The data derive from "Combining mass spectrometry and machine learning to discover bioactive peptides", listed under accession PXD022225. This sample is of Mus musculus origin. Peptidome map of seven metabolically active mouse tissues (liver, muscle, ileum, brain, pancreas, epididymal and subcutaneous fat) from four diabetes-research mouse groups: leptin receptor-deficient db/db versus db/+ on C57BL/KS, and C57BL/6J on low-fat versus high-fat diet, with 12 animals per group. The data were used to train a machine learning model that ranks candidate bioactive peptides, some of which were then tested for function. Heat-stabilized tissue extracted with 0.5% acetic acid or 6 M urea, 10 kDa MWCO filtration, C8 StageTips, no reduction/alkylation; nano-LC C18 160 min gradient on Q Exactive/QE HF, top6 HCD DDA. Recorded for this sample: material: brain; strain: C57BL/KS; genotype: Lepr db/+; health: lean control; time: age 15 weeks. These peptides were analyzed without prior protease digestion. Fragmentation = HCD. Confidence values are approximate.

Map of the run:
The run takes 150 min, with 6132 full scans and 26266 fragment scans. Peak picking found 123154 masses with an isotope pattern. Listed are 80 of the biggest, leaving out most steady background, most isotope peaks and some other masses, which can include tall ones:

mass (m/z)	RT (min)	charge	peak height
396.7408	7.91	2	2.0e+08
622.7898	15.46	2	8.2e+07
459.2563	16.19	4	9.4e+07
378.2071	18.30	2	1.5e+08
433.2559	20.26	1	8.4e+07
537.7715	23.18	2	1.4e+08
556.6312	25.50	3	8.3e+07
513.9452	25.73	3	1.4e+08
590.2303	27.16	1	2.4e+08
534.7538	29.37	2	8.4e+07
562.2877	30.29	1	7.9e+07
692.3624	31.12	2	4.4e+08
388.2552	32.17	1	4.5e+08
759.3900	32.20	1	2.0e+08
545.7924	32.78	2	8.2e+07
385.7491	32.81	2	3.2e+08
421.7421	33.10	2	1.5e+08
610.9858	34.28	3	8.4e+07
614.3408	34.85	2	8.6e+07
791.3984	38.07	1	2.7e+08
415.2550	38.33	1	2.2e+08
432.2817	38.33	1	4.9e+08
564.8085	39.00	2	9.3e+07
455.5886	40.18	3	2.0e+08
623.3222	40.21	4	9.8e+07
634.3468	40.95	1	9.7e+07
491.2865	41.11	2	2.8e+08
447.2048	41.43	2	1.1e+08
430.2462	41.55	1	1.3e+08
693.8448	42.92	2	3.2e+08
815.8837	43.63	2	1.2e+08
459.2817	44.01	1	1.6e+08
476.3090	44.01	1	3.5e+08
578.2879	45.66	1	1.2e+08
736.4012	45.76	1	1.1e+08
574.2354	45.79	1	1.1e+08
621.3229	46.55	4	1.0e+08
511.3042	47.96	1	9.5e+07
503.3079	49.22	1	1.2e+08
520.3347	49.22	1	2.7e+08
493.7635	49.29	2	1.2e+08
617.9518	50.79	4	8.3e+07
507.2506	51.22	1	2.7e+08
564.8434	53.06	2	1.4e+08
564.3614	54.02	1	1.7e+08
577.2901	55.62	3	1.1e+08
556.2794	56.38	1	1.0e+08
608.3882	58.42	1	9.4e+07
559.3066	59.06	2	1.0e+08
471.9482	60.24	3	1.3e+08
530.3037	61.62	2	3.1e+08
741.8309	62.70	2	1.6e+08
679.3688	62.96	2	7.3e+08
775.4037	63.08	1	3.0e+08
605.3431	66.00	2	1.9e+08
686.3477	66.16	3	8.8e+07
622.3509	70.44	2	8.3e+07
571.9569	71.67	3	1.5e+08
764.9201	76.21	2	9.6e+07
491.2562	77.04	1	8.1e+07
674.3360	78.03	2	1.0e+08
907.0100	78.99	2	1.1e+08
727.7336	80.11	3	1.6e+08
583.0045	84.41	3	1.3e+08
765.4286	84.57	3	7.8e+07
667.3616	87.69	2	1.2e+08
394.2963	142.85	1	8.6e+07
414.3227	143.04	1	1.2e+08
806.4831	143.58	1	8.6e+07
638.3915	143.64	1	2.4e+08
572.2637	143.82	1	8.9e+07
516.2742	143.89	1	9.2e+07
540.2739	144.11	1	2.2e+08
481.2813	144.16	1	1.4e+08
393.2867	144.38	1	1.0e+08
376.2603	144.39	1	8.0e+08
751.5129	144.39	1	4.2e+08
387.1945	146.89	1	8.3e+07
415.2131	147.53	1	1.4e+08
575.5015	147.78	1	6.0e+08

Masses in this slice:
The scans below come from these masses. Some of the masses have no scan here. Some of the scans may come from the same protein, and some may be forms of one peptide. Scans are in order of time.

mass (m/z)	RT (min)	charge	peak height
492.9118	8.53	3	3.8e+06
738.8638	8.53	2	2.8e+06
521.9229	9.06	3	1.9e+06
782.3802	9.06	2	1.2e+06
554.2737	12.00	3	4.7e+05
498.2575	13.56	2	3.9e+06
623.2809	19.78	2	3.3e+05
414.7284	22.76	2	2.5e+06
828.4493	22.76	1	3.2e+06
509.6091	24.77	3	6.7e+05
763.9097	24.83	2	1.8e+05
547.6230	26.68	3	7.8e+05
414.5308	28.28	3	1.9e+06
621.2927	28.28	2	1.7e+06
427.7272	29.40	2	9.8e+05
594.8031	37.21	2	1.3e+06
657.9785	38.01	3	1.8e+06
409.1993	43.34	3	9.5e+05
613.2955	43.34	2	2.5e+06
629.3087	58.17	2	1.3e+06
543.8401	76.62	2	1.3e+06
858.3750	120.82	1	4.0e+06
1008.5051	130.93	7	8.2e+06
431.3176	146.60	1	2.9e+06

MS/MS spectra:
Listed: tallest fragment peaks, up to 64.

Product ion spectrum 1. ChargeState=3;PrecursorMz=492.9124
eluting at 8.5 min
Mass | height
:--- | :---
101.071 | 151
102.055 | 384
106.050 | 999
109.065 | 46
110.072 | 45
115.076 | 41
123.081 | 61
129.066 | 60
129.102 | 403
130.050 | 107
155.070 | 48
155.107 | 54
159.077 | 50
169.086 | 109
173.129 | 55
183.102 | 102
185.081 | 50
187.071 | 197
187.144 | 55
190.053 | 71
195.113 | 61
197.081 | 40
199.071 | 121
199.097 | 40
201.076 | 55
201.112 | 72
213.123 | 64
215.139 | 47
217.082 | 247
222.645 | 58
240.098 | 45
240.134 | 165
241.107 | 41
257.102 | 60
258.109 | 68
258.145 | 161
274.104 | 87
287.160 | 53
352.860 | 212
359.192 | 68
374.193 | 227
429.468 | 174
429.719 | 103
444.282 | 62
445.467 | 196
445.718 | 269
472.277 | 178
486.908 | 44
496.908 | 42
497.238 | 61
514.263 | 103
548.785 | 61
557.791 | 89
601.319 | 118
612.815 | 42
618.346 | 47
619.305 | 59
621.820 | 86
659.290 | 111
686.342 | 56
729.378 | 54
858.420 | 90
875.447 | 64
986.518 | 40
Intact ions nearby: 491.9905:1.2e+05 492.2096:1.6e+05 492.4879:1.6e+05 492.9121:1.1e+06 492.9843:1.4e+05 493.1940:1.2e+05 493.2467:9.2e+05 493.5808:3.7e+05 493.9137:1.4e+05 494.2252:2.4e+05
Labelled peaks: 106.050 y1 +S, 619.305 y6, 258.145 b2 +KE, 359.192 b3 +T, 472.277 b4 +I, 601.319 b5 +E, 729.378 b6 +Q, 858.420 b7 +E, 429.719 b7²⁺, 986.518 b8 +K, 557.791 b9²⁺ +Q, 621.820 b11²⁺ +AG, 686.342 b12²⁺ +E, 217.082 y2-H2O, 274.104 y3-H2O, 240.134 b2-H2O, 548.785 b9-H2O²⁺, 612.815 b11-H2O²⁺, 444.282 a4, 486.908 precursor-H2O³⁺, 240.098 AGE-H2O internal, 258.109 AGE internal, 514.263 QEKQ internal, 101.071 imm Q, 102.055 imm E
Sequence: KETIEQEKQAGES (99%)

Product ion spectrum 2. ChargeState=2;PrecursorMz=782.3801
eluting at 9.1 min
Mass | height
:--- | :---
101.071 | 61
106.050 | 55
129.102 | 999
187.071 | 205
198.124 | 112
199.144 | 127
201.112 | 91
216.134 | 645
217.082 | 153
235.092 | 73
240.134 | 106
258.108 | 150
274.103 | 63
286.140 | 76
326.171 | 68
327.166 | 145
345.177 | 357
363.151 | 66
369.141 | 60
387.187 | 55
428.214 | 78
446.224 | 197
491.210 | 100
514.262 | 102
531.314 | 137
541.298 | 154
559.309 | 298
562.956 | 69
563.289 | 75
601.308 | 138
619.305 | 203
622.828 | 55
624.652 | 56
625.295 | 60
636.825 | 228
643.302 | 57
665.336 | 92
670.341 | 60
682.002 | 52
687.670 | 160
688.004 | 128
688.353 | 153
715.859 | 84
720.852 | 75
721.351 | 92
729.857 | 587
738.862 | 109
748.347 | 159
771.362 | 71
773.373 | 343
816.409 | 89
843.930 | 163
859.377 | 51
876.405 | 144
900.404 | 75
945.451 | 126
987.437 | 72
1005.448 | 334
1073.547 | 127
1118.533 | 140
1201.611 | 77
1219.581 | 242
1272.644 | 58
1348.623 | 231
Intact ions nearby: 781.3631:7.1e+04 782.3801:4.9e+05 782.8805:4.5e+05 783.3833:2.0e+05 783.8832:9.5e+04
Compared with scan 1, the neutral mass is about 87.03 Da heavier. Recurring here: scan 1's y1 and y6. Moved by the same mass: that scan's b2 to 345.177 (b3 here), b3 to 446.224 (b4 here), b4 to 559.309 (b5 here), b5 to 688.353 (b6 here), b6 to 816.409 (b7 here).
Labelled peaks: 106.050 y1 +S, 235.092 y2 +E, 363.151 y4 +AG, 491.210 y5 +Q, 619.305 y6 +K, 748.347 y7 +E, 876.405 y8 +Q, 1005.448 y9 +E, 1118.533 y10 +I, 1219.581 y11 +T, 1348.623 y12 +E, 738.862 y13²⁺ +K, 216.134 b2 +SK, 345.177 b3 +E, 446.224 b4 +T, 559.309 b5 +I, 688.353 b6 +E, 816.409 b7 +Q, 945.451 b8 +E, 1073.547 b9 +K, 1201.611 b10 +Q, 601.308 b10²⁺, 1272.644 b11 +A, 636.825 b11²⁺, 665.336 b12²⁺ +G, 729.857 b13²⁺ +E, 217.082 y2-H2O, 274.103 y3-H2O, 859.377 y8-NH3, 987.437 y9-H2O, 198.124 b2-H2O, 327.166 b3-H2O, 428.214 b4-H2O, 541.298 b5-H2O, 670.341 b6-H2O, 720.852 b13-H2O²⁺, 721.351 b13-NH3²⁺, 531.314 a5, 773.373 precursor-H2O²⁺, 187.071 GE internal, 258.108 EQ internal, 514.262 QEKQ internal, 101.071 imm Q
Sequence: SKETIEQEKQAGES (99%)

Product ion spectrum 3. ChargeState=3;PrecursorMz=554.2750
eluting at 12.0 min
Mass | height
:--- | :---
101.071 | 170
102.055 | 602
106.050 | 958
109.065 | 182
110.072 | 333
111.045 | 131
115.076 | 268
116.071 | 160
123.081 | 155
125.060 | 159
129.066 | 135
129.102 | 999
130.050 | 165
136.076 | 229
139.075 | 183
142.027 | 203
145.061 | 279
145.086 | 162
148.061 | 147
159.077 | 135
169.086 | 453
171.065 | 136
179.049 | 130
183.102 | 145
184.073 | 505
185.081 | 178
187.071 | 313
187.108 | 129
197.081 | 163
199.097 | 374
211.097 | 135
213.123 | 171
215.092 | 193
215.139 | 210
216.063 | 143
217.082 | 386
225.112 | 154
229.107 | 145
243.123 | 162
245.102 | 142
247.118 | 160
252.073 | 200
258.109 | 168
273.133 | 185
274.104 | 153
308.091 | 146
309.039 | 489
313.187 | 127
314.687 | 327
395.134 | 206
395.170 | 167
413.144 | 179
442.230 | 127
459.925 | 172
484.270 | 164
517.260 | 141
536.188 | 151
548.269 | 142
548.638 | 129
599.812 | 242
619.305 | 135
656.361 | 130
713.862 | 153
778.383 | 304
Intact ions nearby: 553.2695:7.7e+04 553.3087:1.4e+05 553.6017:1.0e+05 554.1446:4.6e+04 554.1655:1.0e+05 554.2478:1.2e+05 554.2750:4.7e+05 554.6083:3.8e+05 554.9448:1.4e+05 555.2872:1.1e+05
Against scan 2, the neutral mass is about 97.06 Da heavier. Recurring here: scan 2's y1 and y6. Moved by the same mass, divided by the ion's charge: that scan's b2 to 313.187 (b3 here), b3 to 442.230 (b4 here), b5 to 656.361 (b6 here), b12²⁺ to 713.862 (b13²⁺ here), b13²⁺ to 778.383 (b14²⁺ here).
Labelled peaks: 106.050 y1 +S, 619.305 y6, 313.187 b3 +PSK, 442.230 b4 +E, 656.361 b6 +TI, 713.862 b13²⁺, 778.383 b14²⁺ +E, 217.082 y2-H2O, 274.104 y3-H2O, 548.269 precursor-H2O³⁺, 101.071 imm Q, 102.055 imm E
Sequence: PSKETIEQEKQAGES (90%)

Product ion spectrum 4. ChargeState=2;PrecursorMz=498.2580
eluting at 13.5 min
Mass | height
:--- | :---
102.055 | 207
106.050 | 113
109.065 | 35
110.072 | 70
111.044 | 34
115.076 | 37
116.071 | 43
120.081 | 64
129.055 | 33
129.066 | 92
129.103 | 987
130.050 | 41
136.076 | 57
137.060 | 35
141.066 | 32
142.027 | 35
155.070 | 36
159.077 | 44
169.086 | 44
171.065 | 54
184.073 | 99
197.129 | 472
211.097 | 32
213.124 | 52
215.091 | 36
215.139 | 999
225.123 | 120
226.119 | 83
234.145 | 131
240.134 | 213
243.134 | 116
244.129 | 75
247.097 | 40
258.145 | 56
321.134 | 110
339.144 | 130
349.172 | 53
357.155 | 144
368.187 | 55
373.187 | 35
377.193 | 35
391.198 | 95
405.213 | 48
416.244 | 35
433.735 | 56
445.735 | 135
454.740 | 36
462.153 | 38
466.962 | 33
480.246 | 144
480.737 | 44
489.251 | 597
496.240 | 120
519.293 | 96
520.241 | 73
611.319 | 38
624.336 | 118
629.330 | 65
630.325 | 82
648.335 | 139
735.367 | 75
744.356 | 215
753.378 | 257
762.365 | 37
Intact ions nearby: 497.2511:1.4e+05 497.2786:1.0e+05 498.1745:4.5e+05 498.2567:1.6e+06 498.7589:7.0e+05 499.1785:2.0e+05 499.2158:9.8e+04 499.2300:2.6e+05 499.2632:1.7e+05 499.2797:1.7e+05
Labelled peaks: 106.050 y1 +S, 234.145 y2 +K, 349.172 y3 +D, 496.240 y4 +F, 624.336 y5 +K, 753.378 y6 +E, 377.193 y6²⁺, 433.735 y7²⁺ +I, 243.134 b2 +EI, 762.365 b6, 445.735 b7²⁺ +K, 735.367 y6-H2O, 368.187 y6-H2O²⁺, 225.123 b2-H2O, 629.330 b5-H2O, 744.356 b6-H2O, 102.055 a1, 215.139 a2, 489.251 precursor-H2O²⁺, 240.134 EK-H2O internal, 244.129 DK internal, 258.145 EK internal, 391.198 KFD internal, 405.213 EKF internal, 519.293 KFDK internal, 520.241 EKFD internal, 120.081 imm F
Sequence: EIEKFDKS (99%)

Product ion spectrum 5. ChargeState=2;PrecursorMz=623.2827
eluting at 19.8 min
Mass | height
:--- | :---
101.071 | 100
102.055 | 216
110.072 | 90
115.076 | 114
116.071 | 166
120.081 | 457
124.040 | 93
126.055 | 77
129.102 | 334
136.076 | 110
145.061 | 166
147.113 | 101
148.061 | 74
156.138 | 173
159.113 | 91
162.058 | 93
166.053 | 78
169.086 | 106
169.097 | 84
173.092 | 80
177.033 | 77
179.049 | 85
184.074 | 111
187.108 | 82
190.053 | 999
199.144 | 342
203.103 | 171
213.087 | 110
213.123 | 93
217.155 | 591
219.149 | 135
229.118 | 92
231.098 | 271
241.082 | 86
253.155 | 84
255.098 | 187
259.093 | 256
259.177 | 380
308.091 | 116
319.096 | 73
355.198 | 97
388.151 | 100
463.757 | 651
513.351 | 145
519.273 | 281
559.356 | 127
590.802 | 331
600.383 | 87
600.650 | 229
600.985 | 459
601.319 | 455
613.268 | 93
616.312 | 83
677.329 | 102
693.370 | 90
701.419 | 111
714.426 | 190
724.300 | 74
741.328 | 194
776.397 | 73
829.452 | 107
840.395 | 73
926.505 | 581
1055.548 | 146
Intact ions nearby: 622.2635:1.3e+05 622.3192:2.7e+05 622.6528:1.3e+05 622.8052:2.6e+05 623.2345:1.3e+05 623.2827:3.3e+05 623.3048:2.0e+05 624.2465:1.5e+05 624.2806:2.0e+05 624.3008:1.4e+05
Labelled peaks: nothing assigned
Sequence: no peptide assigned

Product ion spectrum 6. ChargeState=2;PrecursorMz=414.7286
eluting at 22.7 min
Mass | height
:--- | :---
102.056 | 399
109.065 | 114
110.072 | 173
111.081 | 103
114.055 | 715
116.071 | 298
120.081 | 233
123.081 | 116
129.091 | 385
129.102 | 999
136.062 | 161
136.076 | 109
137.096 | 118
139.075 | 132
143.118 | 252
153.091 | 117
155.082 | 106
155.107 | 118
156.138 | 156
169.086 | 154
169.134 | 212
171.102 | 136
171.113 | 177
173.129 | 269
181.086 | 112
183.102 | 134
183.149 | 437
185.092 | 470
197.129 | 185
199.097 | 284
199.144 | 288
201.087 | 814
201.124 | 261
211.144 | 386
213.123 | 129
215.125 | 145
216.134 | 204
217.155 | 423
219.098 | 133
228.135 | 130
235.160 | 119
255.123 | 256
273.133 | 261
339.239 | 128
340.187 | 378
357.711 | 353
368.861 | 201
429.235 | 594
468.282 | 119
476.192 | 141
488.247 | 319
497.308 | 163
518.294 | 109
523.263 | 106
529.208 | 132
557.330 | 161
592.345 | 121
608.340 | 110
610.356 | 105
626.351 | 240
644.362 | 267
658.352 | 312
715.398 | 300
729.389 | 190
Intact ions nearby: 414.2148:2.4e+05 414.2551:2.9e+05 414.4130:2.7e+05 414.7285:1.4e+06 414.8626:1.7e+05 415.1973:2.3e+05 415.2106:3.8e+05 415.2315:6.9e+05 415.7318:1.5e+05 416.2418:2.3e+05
Labelled peaks: 219.098 y2 +EA, 429.235 y4 +PI, 557.330 y5 +K, 644.362 y6 +S, 715.398 y7 +A, 114.055 b1 +[+42.0106]-A, 185.092 b2 +A, 610.356 b6, 201.087 y2-H2O, 626.351 y6-H2O, 592.345 b6-H2O, 339.239 KPI internal, 340.187 PIE internal, 468.282 KPIE internal, 102.056 imm E
Sequence: [+42.0106]-AASKPIEA (99%)

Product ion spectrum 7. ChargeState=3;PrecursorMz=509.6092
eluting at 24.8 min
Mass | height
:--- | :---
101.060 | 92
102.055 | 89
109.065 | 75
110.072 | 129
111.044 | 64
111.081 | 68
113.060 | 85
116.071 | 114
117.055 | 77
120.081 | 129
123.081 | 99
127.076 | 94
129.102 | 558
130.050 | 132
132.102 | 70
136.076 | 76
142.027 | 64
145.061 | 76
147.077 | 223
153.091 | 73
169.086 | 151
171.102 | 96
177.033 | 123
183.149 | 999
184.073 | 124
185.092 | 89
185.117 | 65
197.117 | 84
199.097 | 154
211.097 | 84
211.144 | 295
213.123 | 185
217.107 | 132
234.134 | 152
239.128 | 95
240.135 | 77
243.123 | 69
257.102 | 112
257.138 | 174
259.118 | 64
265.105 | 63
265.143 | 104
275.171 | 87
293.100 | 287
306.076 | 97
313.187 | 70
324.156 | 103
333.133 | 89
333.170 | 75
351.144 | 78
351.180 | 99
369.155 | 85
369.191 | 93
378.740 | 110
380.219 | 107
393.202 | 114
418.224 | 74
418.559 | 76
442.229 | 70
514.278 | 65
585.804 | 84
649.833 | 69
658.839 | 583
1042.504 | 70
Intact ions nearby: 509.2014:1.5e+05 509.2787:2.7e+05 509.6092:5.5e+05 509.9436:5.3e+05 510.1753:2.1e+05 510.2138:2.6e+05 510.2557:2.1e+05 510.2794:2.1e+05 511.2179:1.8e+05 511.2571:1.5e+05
Labelled peaks: 147.077 y1 +Q, 275.171 y2 +K, 658.839 y11²⁺, 211.144 b2 +PL, 130.050 y1-NH3, 649.833 y11-H2O²⁺, 183.149 a2, 313.187 PSK internal, 442.229 PSKE internal, 102.055 imm E
Sequence: PLPSKETIEQEKQ (90%)

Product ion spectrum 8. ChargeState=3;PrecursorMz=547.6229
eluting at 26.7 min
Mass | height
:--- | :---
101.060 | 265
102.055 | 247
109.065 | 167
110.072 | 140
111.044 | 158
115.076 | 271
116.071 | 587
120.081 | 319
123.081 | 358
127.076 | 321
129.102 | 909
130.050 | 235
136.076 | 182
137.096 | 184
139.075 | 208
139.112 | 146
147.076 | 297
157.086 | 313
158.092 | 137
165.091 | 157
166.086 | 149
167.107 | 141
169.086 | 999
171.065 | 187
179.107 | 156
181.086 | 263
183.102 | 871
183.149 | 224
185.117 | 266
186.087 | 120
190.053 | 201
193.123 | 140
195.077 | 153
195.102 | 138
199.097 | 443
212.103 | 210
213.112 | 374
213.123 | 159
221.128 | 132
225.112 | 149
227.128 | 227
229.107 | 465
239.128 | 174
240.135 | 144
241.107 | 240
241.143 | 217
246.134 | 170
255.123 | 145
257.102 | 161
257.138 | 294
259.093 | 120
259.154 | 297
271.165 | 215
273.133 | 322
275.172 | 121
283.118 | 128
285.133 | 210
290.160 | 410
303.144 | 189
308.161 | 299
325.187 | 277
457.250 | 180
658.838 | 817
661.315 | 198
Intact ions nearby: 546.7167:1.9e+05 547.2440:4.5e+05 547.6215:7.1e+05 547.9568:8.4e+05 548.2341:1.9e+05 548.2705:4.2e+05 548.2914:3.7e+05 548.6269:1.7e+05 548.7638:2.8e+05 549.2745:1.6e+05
Compared with scan 7, this peptide measures about 114.04 Da heavier. Recurring here: that scan's y1, y2 and y11²⁺. Shifted by that mass: scan 7's b2 to 325.187 (b3 here).
Labelled peaks: 147.076 y1 +Q, 275.172 y2 +K, 661.315 y5 +EQE, 658.838 y11²⁺, 212.103 b2 +NP, 325.187 b3 +L, 130.050 y1-NH3, 195.077 b2-NH3, 308.161 b3-NH3, 102.055 imm E
Sequence: NPLPSKETIEQEKQ (90%)

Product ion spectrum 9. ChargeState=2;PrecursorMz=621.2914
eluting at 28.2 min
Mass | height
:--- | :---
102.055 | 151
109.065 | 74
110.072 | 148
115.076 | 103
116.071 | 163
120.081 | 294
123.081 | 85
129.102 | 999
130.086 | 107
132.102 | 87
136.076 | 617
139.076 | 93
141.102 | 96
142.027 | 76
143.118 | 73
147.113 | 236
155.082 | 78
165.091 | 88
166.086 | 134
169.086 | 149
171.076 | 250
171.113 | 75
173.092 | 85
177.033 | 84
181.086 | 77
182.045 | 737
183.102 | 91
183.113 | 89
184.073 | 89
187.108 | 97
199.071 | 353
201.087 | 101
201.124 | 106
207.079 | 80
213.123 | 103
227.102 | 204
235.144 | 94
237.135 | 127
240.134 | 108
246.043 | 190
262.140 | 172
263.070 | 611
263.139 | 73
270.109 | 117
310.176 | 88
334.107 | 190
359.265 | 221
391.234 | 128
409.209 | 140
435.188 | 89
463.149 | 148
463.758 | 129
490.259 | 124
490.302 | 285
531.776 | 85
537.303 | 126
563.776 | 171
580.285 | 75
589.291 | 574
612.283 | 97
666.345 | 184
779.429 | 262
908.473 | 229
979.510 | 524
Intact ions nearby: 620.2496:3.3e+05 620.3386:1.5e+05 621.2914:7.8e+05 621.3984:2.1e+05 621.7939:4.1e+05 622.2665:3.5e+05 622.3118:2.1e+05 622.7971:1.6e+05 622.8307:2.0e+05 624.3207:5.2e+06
Labelled peaks: 147.113 y1 +K, 262.140 y2 +D, 409.209 y3 +F, 537.303 y4 +K, 666.345 y5 +E, 779.429 y6 +I, 908.473 y7 +E, 979.510 y8 +A, 490.259 y8²⁺, 563.776 y9²⁺ +M[+15.9949], 263.070 b2 +DM[+15.9949], 334.107 b3 +A, 463.149 b4 +E, 129.102 y1-H2O, 130.086 y1-NH3, 531.776 y9-CH4SO²⁺, 199.071 b2-CH4SO, 270.109 b3-CH4SO, 589.291 precursor-CH4SO²⁺, 612.283 precursor-H2O²⁺, 102.055 imm E, 120.081 imm F
Sequence: DM[+15.9949]AEIEKFDK (99%)

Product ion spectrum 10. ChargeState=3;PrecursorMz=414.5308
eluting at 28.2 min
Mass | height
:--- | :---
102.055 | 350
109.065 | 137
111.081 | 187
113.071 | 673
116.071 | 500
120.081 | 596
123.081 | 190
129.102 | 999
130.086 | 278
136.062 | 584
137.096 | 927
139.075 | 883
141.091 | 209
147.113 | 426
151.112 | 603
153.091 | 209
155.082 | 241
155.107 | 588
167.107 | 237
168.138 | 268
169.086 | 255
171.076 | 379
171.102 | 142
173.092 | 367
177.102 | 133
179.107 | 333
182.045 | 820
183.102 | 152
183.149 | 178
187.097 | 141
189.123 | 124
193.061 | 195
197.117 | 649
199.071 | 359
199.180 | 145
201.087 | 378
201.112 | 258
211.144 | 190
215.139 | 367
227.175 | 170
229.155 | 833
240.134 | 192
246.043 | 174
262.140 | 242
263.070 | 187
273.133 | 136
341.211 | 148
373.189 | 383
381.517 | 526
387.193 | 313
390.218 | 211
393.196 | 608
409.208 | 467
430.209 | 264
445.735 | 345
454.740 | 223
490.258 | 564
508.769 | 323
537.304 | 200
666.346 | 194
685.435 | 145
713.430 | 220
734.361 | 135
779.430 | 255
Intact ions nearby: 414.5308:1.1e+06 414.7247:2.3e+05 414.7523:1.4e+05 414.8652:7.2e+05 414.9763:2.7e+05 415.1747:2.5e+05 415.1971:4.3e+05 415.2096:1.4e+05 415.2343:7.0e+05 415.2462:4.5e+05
Same neutral mass as scan 9, in a different charge state and at about the same time. Recurring here: that scan's b2, y1, y2, y3, y4, y5, y6 and y8²⁺.
Labelled peaks: 147.113 y1 +K, 262.140 y2 +D, 409.208 y3 +F, 537.304 y4 +K, 666.346 y5 +E, 779.430 y6 +I, 390.218 y6²⁺, 454.740 y7²⁺ +E, 490.258 y8²⁺ +A, 263.070 b2 +DM[+15.9949], 129.102 y1-H2O, 130.086 y1-NH3, 445.735 y7-H2O²⁺, 199.071 b2-CH4SO, 393.196 precursor-CH4SO³⁺, 102.055 imm E, 120.081 imm F
Sequence: DM[+15.9949]AEIEKFDK (99%)

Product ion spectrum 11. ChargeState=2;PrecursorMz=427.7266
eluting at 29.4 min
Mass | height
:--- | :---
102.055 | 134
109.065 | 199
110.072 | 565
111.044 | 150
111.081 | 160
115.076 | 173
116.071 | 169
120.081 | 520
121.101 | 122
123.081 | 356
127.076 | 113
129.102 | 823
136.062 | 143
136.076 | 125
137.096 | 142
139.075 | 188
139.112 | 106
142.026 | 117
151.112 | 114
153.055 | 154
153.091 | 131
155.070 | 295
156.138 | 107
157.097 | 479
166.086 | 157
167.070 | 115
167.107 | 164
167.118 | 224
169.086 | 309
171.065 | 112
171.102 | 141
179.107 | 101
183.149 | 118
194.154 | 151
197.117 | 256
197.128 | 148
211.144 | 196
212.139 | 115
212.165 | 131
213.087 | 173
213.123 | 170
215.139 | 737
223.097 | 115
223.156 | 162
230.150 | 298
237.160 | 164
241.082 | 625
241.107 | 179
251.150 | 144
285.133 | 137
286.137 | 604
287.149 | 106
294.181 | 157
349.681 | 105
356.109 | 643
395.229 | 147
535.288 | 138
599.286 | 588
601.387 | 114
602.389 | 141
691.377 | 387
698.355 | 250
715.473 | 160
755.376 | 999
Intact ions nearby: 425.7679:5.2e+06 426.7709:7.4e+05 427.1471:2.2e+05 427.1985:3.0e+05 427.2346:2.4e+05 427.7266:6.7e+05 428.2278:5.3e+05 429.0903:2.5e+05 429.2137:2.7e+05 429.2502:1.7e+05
Labelled peaks: 166.086 y1 +F, 294.181 y2 +K, 395.229 y3 +T, 599.286 y5 +GM[+15.9949], 698.355 y6 +V, 349.681 y6²⁺, 755.376 y7 +G, 157.097 b2 +VG, 535.288 y5-CH4SO, 691.377 y7-CH4SO, 129.102 a2, 120.081 imm F
Sequence: VGVGM[+15.9949]TKF (99%)

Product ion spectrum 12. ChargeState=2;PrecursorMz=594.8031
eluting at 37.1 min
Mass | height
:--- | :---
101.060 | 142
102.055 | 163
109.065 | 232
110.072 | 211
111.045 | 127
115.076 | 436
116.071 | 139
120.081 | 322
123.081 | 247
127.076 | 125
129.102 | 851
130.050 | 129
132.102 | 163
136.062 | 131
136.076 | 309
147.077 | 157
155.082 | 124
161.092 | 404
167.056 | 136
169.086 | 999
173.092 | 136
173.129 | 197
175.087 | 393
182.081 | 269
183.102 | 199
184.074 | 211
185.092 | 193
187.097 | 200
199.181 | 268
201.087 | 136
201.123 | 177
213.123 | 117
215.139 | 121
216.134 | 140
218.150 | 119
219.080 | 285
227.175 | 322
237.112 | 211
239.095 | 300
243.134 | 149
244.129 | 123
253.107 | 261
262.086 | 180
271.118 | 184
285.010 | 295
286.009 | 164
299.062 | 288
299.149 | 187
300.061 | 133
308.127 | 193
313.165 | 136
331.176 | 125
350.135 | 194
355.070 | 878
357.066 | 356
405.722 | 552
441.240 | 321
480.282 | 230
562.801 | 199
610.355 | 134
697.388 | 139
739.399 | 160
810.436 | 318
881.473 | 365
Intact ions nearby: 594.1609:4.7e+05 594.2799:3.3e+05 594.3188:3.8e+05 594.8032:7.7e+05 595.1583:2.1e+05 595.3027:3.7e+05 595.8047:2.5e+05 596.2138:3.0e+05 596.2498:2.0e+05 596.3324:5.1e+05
Labelled peaks: 161.092 y2 +AA, 308.127 y3 +M[+15.9949], 185.092 b2 +[+42.0106]-AA, 610.355 b6, 739.399 b7 +E, 810.436 b8 +A, 405.722 b8²⁺, 881.473 b9 +A, 441.240 b9²⁺, 244.129 a3, 562.801 precursor-CH4SO²⁺, 102.055 imm E
Sequence: [+42.0106]-AASKPIEAAM[+15.9949]AA (99%)

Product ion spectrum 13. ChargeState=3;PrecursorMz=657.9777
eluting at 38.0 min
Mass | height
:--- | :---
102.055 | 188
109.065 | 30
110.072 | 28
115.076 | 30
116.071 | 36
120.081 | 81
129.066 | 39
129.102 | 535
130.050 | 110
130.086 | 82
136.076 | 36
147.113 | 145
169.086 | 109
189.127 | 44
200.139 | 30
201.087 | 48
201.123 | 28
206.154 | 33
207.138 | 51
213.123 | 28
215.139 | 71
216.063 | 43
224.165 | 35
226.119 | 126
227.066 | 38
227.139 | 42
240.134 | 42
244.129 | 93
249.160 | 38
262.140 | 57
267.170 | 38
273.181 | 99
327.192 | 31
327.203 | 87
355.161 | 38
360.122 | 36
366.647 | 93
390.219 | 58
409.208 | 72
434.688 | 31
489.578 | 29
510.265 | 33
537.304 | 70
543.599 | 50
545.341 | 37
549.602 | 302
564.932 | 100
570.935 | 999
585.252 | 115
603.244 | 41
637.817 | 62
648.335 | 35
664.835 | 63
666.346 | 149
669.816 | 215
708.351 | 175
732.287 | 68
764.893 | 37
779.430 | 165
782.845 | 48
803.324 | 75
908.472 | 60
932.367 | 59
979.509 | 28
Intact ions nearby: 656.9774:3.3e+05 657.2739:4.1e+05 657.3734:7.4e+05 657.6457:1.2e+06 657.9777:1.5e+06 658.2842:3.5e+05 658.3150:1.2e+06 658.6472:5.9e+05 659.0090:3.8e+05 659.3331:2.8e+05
Compared with scan 10, this peptide measures about 730.34 Da heavier. Recurring here: scan 10's y1, y2, y3, y4, y5, y6 and y6²⁺.
Labelled peaks: 147.113 y1 +K, 262.140 y2 +D, 409.208 y3 +F, 537.304 y4 +K, 666.346 y5 +E, 779.430 y6 +I, 390.219 y6²⁺, 908.472 y7 +E, 979.509 y8 +A, 669.816 y11²⁺ +PDM[+15.9949], 129.102 y1-H2O, 130.086 y1-NH3, 244.129 y2-H2O, 648.335 y5-H2O, 637.817 y11-CH4SO²⁺, 360.122 PDM[+15.9949] internal, 102.055 imm E, 120.081 imm F
Sequence: ATMSDKPDM[+15.9949]AEIEKFDK (95%)

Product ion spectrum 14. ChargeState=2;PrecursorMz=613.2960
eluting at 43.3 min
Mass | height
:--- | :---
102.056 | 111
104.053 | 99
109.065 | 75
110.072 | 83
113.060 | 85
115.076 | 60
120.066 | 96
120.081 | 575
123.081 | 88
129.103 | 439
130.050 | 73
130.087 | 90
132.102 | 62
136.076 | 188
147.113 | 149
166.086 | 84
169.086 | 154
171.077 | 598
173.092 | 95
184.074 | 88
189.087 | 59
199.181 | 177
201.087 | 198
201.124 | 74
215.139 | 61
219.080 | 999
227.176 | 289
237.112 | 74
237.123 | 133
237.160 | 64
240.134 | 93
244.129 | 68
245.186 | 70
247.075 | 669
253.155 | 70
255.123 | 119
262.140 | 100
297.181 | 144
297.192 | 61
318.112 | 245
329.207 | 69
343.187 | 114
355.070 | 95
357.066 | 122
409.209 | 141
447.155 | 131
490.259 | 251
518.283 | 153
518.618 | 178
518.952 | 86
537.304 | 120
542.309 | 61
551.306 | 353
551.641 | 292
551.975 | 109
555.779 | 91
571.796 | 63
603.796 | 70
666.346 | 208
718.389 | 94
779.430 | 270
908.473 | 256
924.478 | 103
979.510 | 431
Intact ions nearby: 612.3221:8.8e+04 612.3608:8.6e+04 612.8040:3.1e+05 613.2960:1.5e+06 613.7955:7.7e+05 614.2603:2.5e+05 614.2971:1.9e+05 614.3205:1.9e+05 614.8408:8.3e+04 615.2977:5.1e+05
Against scan 9, the neutral mass is about 15.99 Da lighter. The peaks in common include scan 9's y2, y3, y4, y5, y6, y7, y8 and y8²⁺. Shifted by that mass, divided by the ion's charge: that scan's b2 to 247.075, b3 to 318.112, b4 to 447.155, y9²⁺ to 555.779.
Labelled peaks: 147.113 y1 +K, 262.140 y2 +D, 409.209 y3 +F, 537.304 y4 +K, 666.346 y5 +E, 779.430 y6 +I, 908.473 y7 +E, 979.510 y8 +A, 490.259 y8²⁺, 555.779 y9²⁺ +M, 247.075 b2 +DM, 318.112 b3 +A, 447.155 b4 +E, 129.103 y1-H2O, 130.087 y1-NH3, 244.129 y2-H2O, 219.080 a2, 173.092 AE-CO internal, 201.087 AE internal, 102.056 imm E, 104.053 imm M, 120.081 imm F
Sequence: DMAEIEKFDK (99%)

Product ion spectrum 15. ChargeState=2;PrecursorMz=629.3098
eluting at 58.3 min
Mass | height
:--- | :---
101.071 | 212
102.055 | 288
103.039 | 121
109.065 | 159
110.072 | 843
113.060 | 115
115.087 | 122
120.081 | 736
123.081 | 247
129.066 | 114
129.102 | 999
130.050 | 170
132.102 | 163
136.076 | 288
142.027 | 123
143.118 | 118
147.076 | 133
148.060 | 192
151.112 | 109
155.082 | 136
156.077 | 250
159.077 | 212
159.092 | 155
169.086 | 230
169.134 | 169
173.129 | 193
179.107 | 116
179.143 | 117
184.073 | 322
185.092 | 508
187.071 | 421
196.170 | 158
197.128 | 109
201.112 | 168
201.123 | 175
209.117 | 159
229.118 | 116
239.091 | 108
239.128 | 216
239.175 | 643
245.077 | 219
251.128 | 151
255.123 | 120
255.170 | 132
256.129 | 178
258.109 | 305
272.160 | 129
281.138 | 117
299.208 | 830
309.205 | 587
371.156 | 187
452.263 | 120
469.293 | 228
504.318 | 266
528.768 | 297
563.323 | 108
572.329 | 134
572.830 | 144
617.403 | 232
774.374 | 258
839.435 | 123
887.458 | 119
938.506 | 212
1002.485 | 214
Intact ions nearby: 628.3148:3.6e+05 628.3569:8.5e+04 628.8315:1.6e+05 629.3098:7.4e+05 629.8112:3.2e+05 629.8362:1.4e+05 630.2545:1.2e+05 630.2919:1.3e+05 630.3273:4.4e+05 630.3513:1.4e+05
Labelled peaks: 774.374 y7, 887.458 y8 +I, 1002.485 y9 +D, 185.092 b2 +[+42.0106]-AA, 256.129 b3 +A, 371.156 b4 +D, 839.435 b8, 938.506 b9 +V, 245.077 y2-H2O, 101.071 imm Q, 102.055 imm E
Sequence: [+42.0106]-AAADIARQVGED (90%)

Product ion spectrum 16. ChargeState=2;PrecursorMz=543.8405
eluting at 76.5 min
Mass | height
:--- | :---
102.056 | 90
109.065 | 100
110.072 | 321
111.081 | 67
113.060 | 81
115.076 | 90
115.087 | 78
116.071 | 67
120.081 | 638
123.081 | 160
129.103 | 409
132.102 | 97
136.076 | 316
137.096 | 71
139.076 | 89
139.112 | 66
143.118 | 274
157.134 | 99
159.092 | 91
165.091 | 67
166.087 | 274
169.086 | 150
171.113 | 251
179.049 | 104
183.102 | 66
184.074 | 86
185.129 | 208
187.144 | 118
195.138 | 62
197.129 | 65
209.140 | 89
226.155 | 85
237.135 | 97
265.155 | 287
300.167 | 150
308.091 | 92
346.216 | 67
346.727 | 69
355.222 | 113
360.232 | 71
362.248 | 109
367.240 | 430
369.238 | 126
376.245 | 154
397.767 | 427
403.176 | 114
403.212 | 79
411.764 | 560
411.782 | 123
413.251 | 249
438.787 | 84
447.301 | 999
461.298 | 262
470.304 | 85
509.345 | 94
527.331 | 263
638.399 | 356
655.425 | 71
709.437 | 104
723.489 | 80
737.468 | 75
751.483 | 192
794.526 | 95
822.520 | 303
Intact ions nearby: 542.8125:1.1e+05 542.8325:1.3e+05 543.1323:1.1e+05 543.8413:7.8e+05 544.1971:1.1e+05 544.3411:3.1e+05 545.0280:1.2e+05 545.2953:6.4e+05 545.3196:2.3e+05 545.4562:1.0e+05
Labelled peaks: 166.087 y1 +F, 265.155 y2 +V, 300.167 b2 +[+42.0106]-TR, 413.251 b3 +L, 638.399 b5 +PK, 751.483 b6 +L, 376.245 b6²⁺, 822.520 b7 +A, 411.764 b7²⁺, 461.298 b8²⁺ +V, 367.240 b6-H2O²⁺, 116.071 a1, 723.489 a6, 794.526 a7, 509.345 PKLAV internal, 120.081 imm F
Sequence: [+42.0106]-TRLPKLAVF (99%)

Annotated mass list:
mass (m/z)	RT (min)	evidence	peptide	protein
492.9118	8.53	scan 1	KETIEQEKQAGES	Tmsb4x
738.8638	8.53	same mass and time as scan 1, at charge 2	KETIEQEKQAGES	Tmsb4x
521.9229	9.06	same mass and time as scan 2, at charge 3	SKETIEQEKQAGES	Tmsb4x
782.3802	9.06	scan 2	SKETIEQEKQAGES	Tmsb4x
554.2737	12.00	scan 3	PSKETIEQEKQAGES	Tmsb4x
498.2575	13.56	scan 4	EIEKFDKS	Tmsb4x
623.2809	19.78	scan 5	unknown	-
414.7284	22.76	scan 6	[+42.0106]-AASKPIEA	Tomm70
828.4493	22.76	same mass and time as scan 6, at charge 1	[+42.0106]-AASKPIEA	Tomm70
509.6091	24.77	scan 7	PLPSKETIEQEKQ	Tmsb4x
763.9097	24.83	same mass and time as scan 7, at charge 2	PLPSKETIEQEKQ	Tmsb4x
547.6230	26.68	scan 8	NPLPSKETIEQEKQ	Tmsb4x
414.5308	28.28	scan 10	DM[+15.9949]AEIEKFDK	Tmsb4x
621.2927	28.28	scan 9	DM[+15.9949]AEIEKFDK	Tmsb4x
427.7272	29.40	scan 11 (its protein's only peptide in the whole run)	VGVGM[+15.9949]TKF	Scp2 (rests on one peptide)
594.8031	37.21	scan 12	[+42.0106]-AASKPIEAAM[+15.9949]AA	Tomm70
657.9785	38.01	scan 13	ATMSDKPDM[+15.9949]AEIEKFDK	Tmsb4x
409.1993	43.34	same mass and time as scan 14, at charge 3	DMAEIEKFDK	Tmsb4x
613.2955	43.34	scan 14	DMAEIEKFDK	Tmsb4x
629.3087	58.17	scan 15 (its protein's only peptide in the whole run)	[+42.0106]-AAADIARQVGED	Septin6 (rests on one peptide)
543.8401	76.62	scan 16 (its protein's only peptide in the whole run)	[+42.0106]-TRLPKLAVF	Mdp1 (rests on one peptide)
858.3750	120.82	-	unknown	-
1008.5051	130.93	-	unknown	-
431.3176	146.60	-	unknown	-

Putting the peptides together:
- Scans 1, 2, 3, 4, 7, 8, 9, 10, 13 and 14: 8 peptides of Thymosin beta-4 (Tmsb4x, P20065). These scans cover residues 5-22 and 33-50 of its 50 residues.
- Scans 6 and 12: 2 peptides of Mitochondrial import receptor subunit TOM70 (Tomm70, Q9CZW5). These scans cover residues 2-13 of its 611 residues.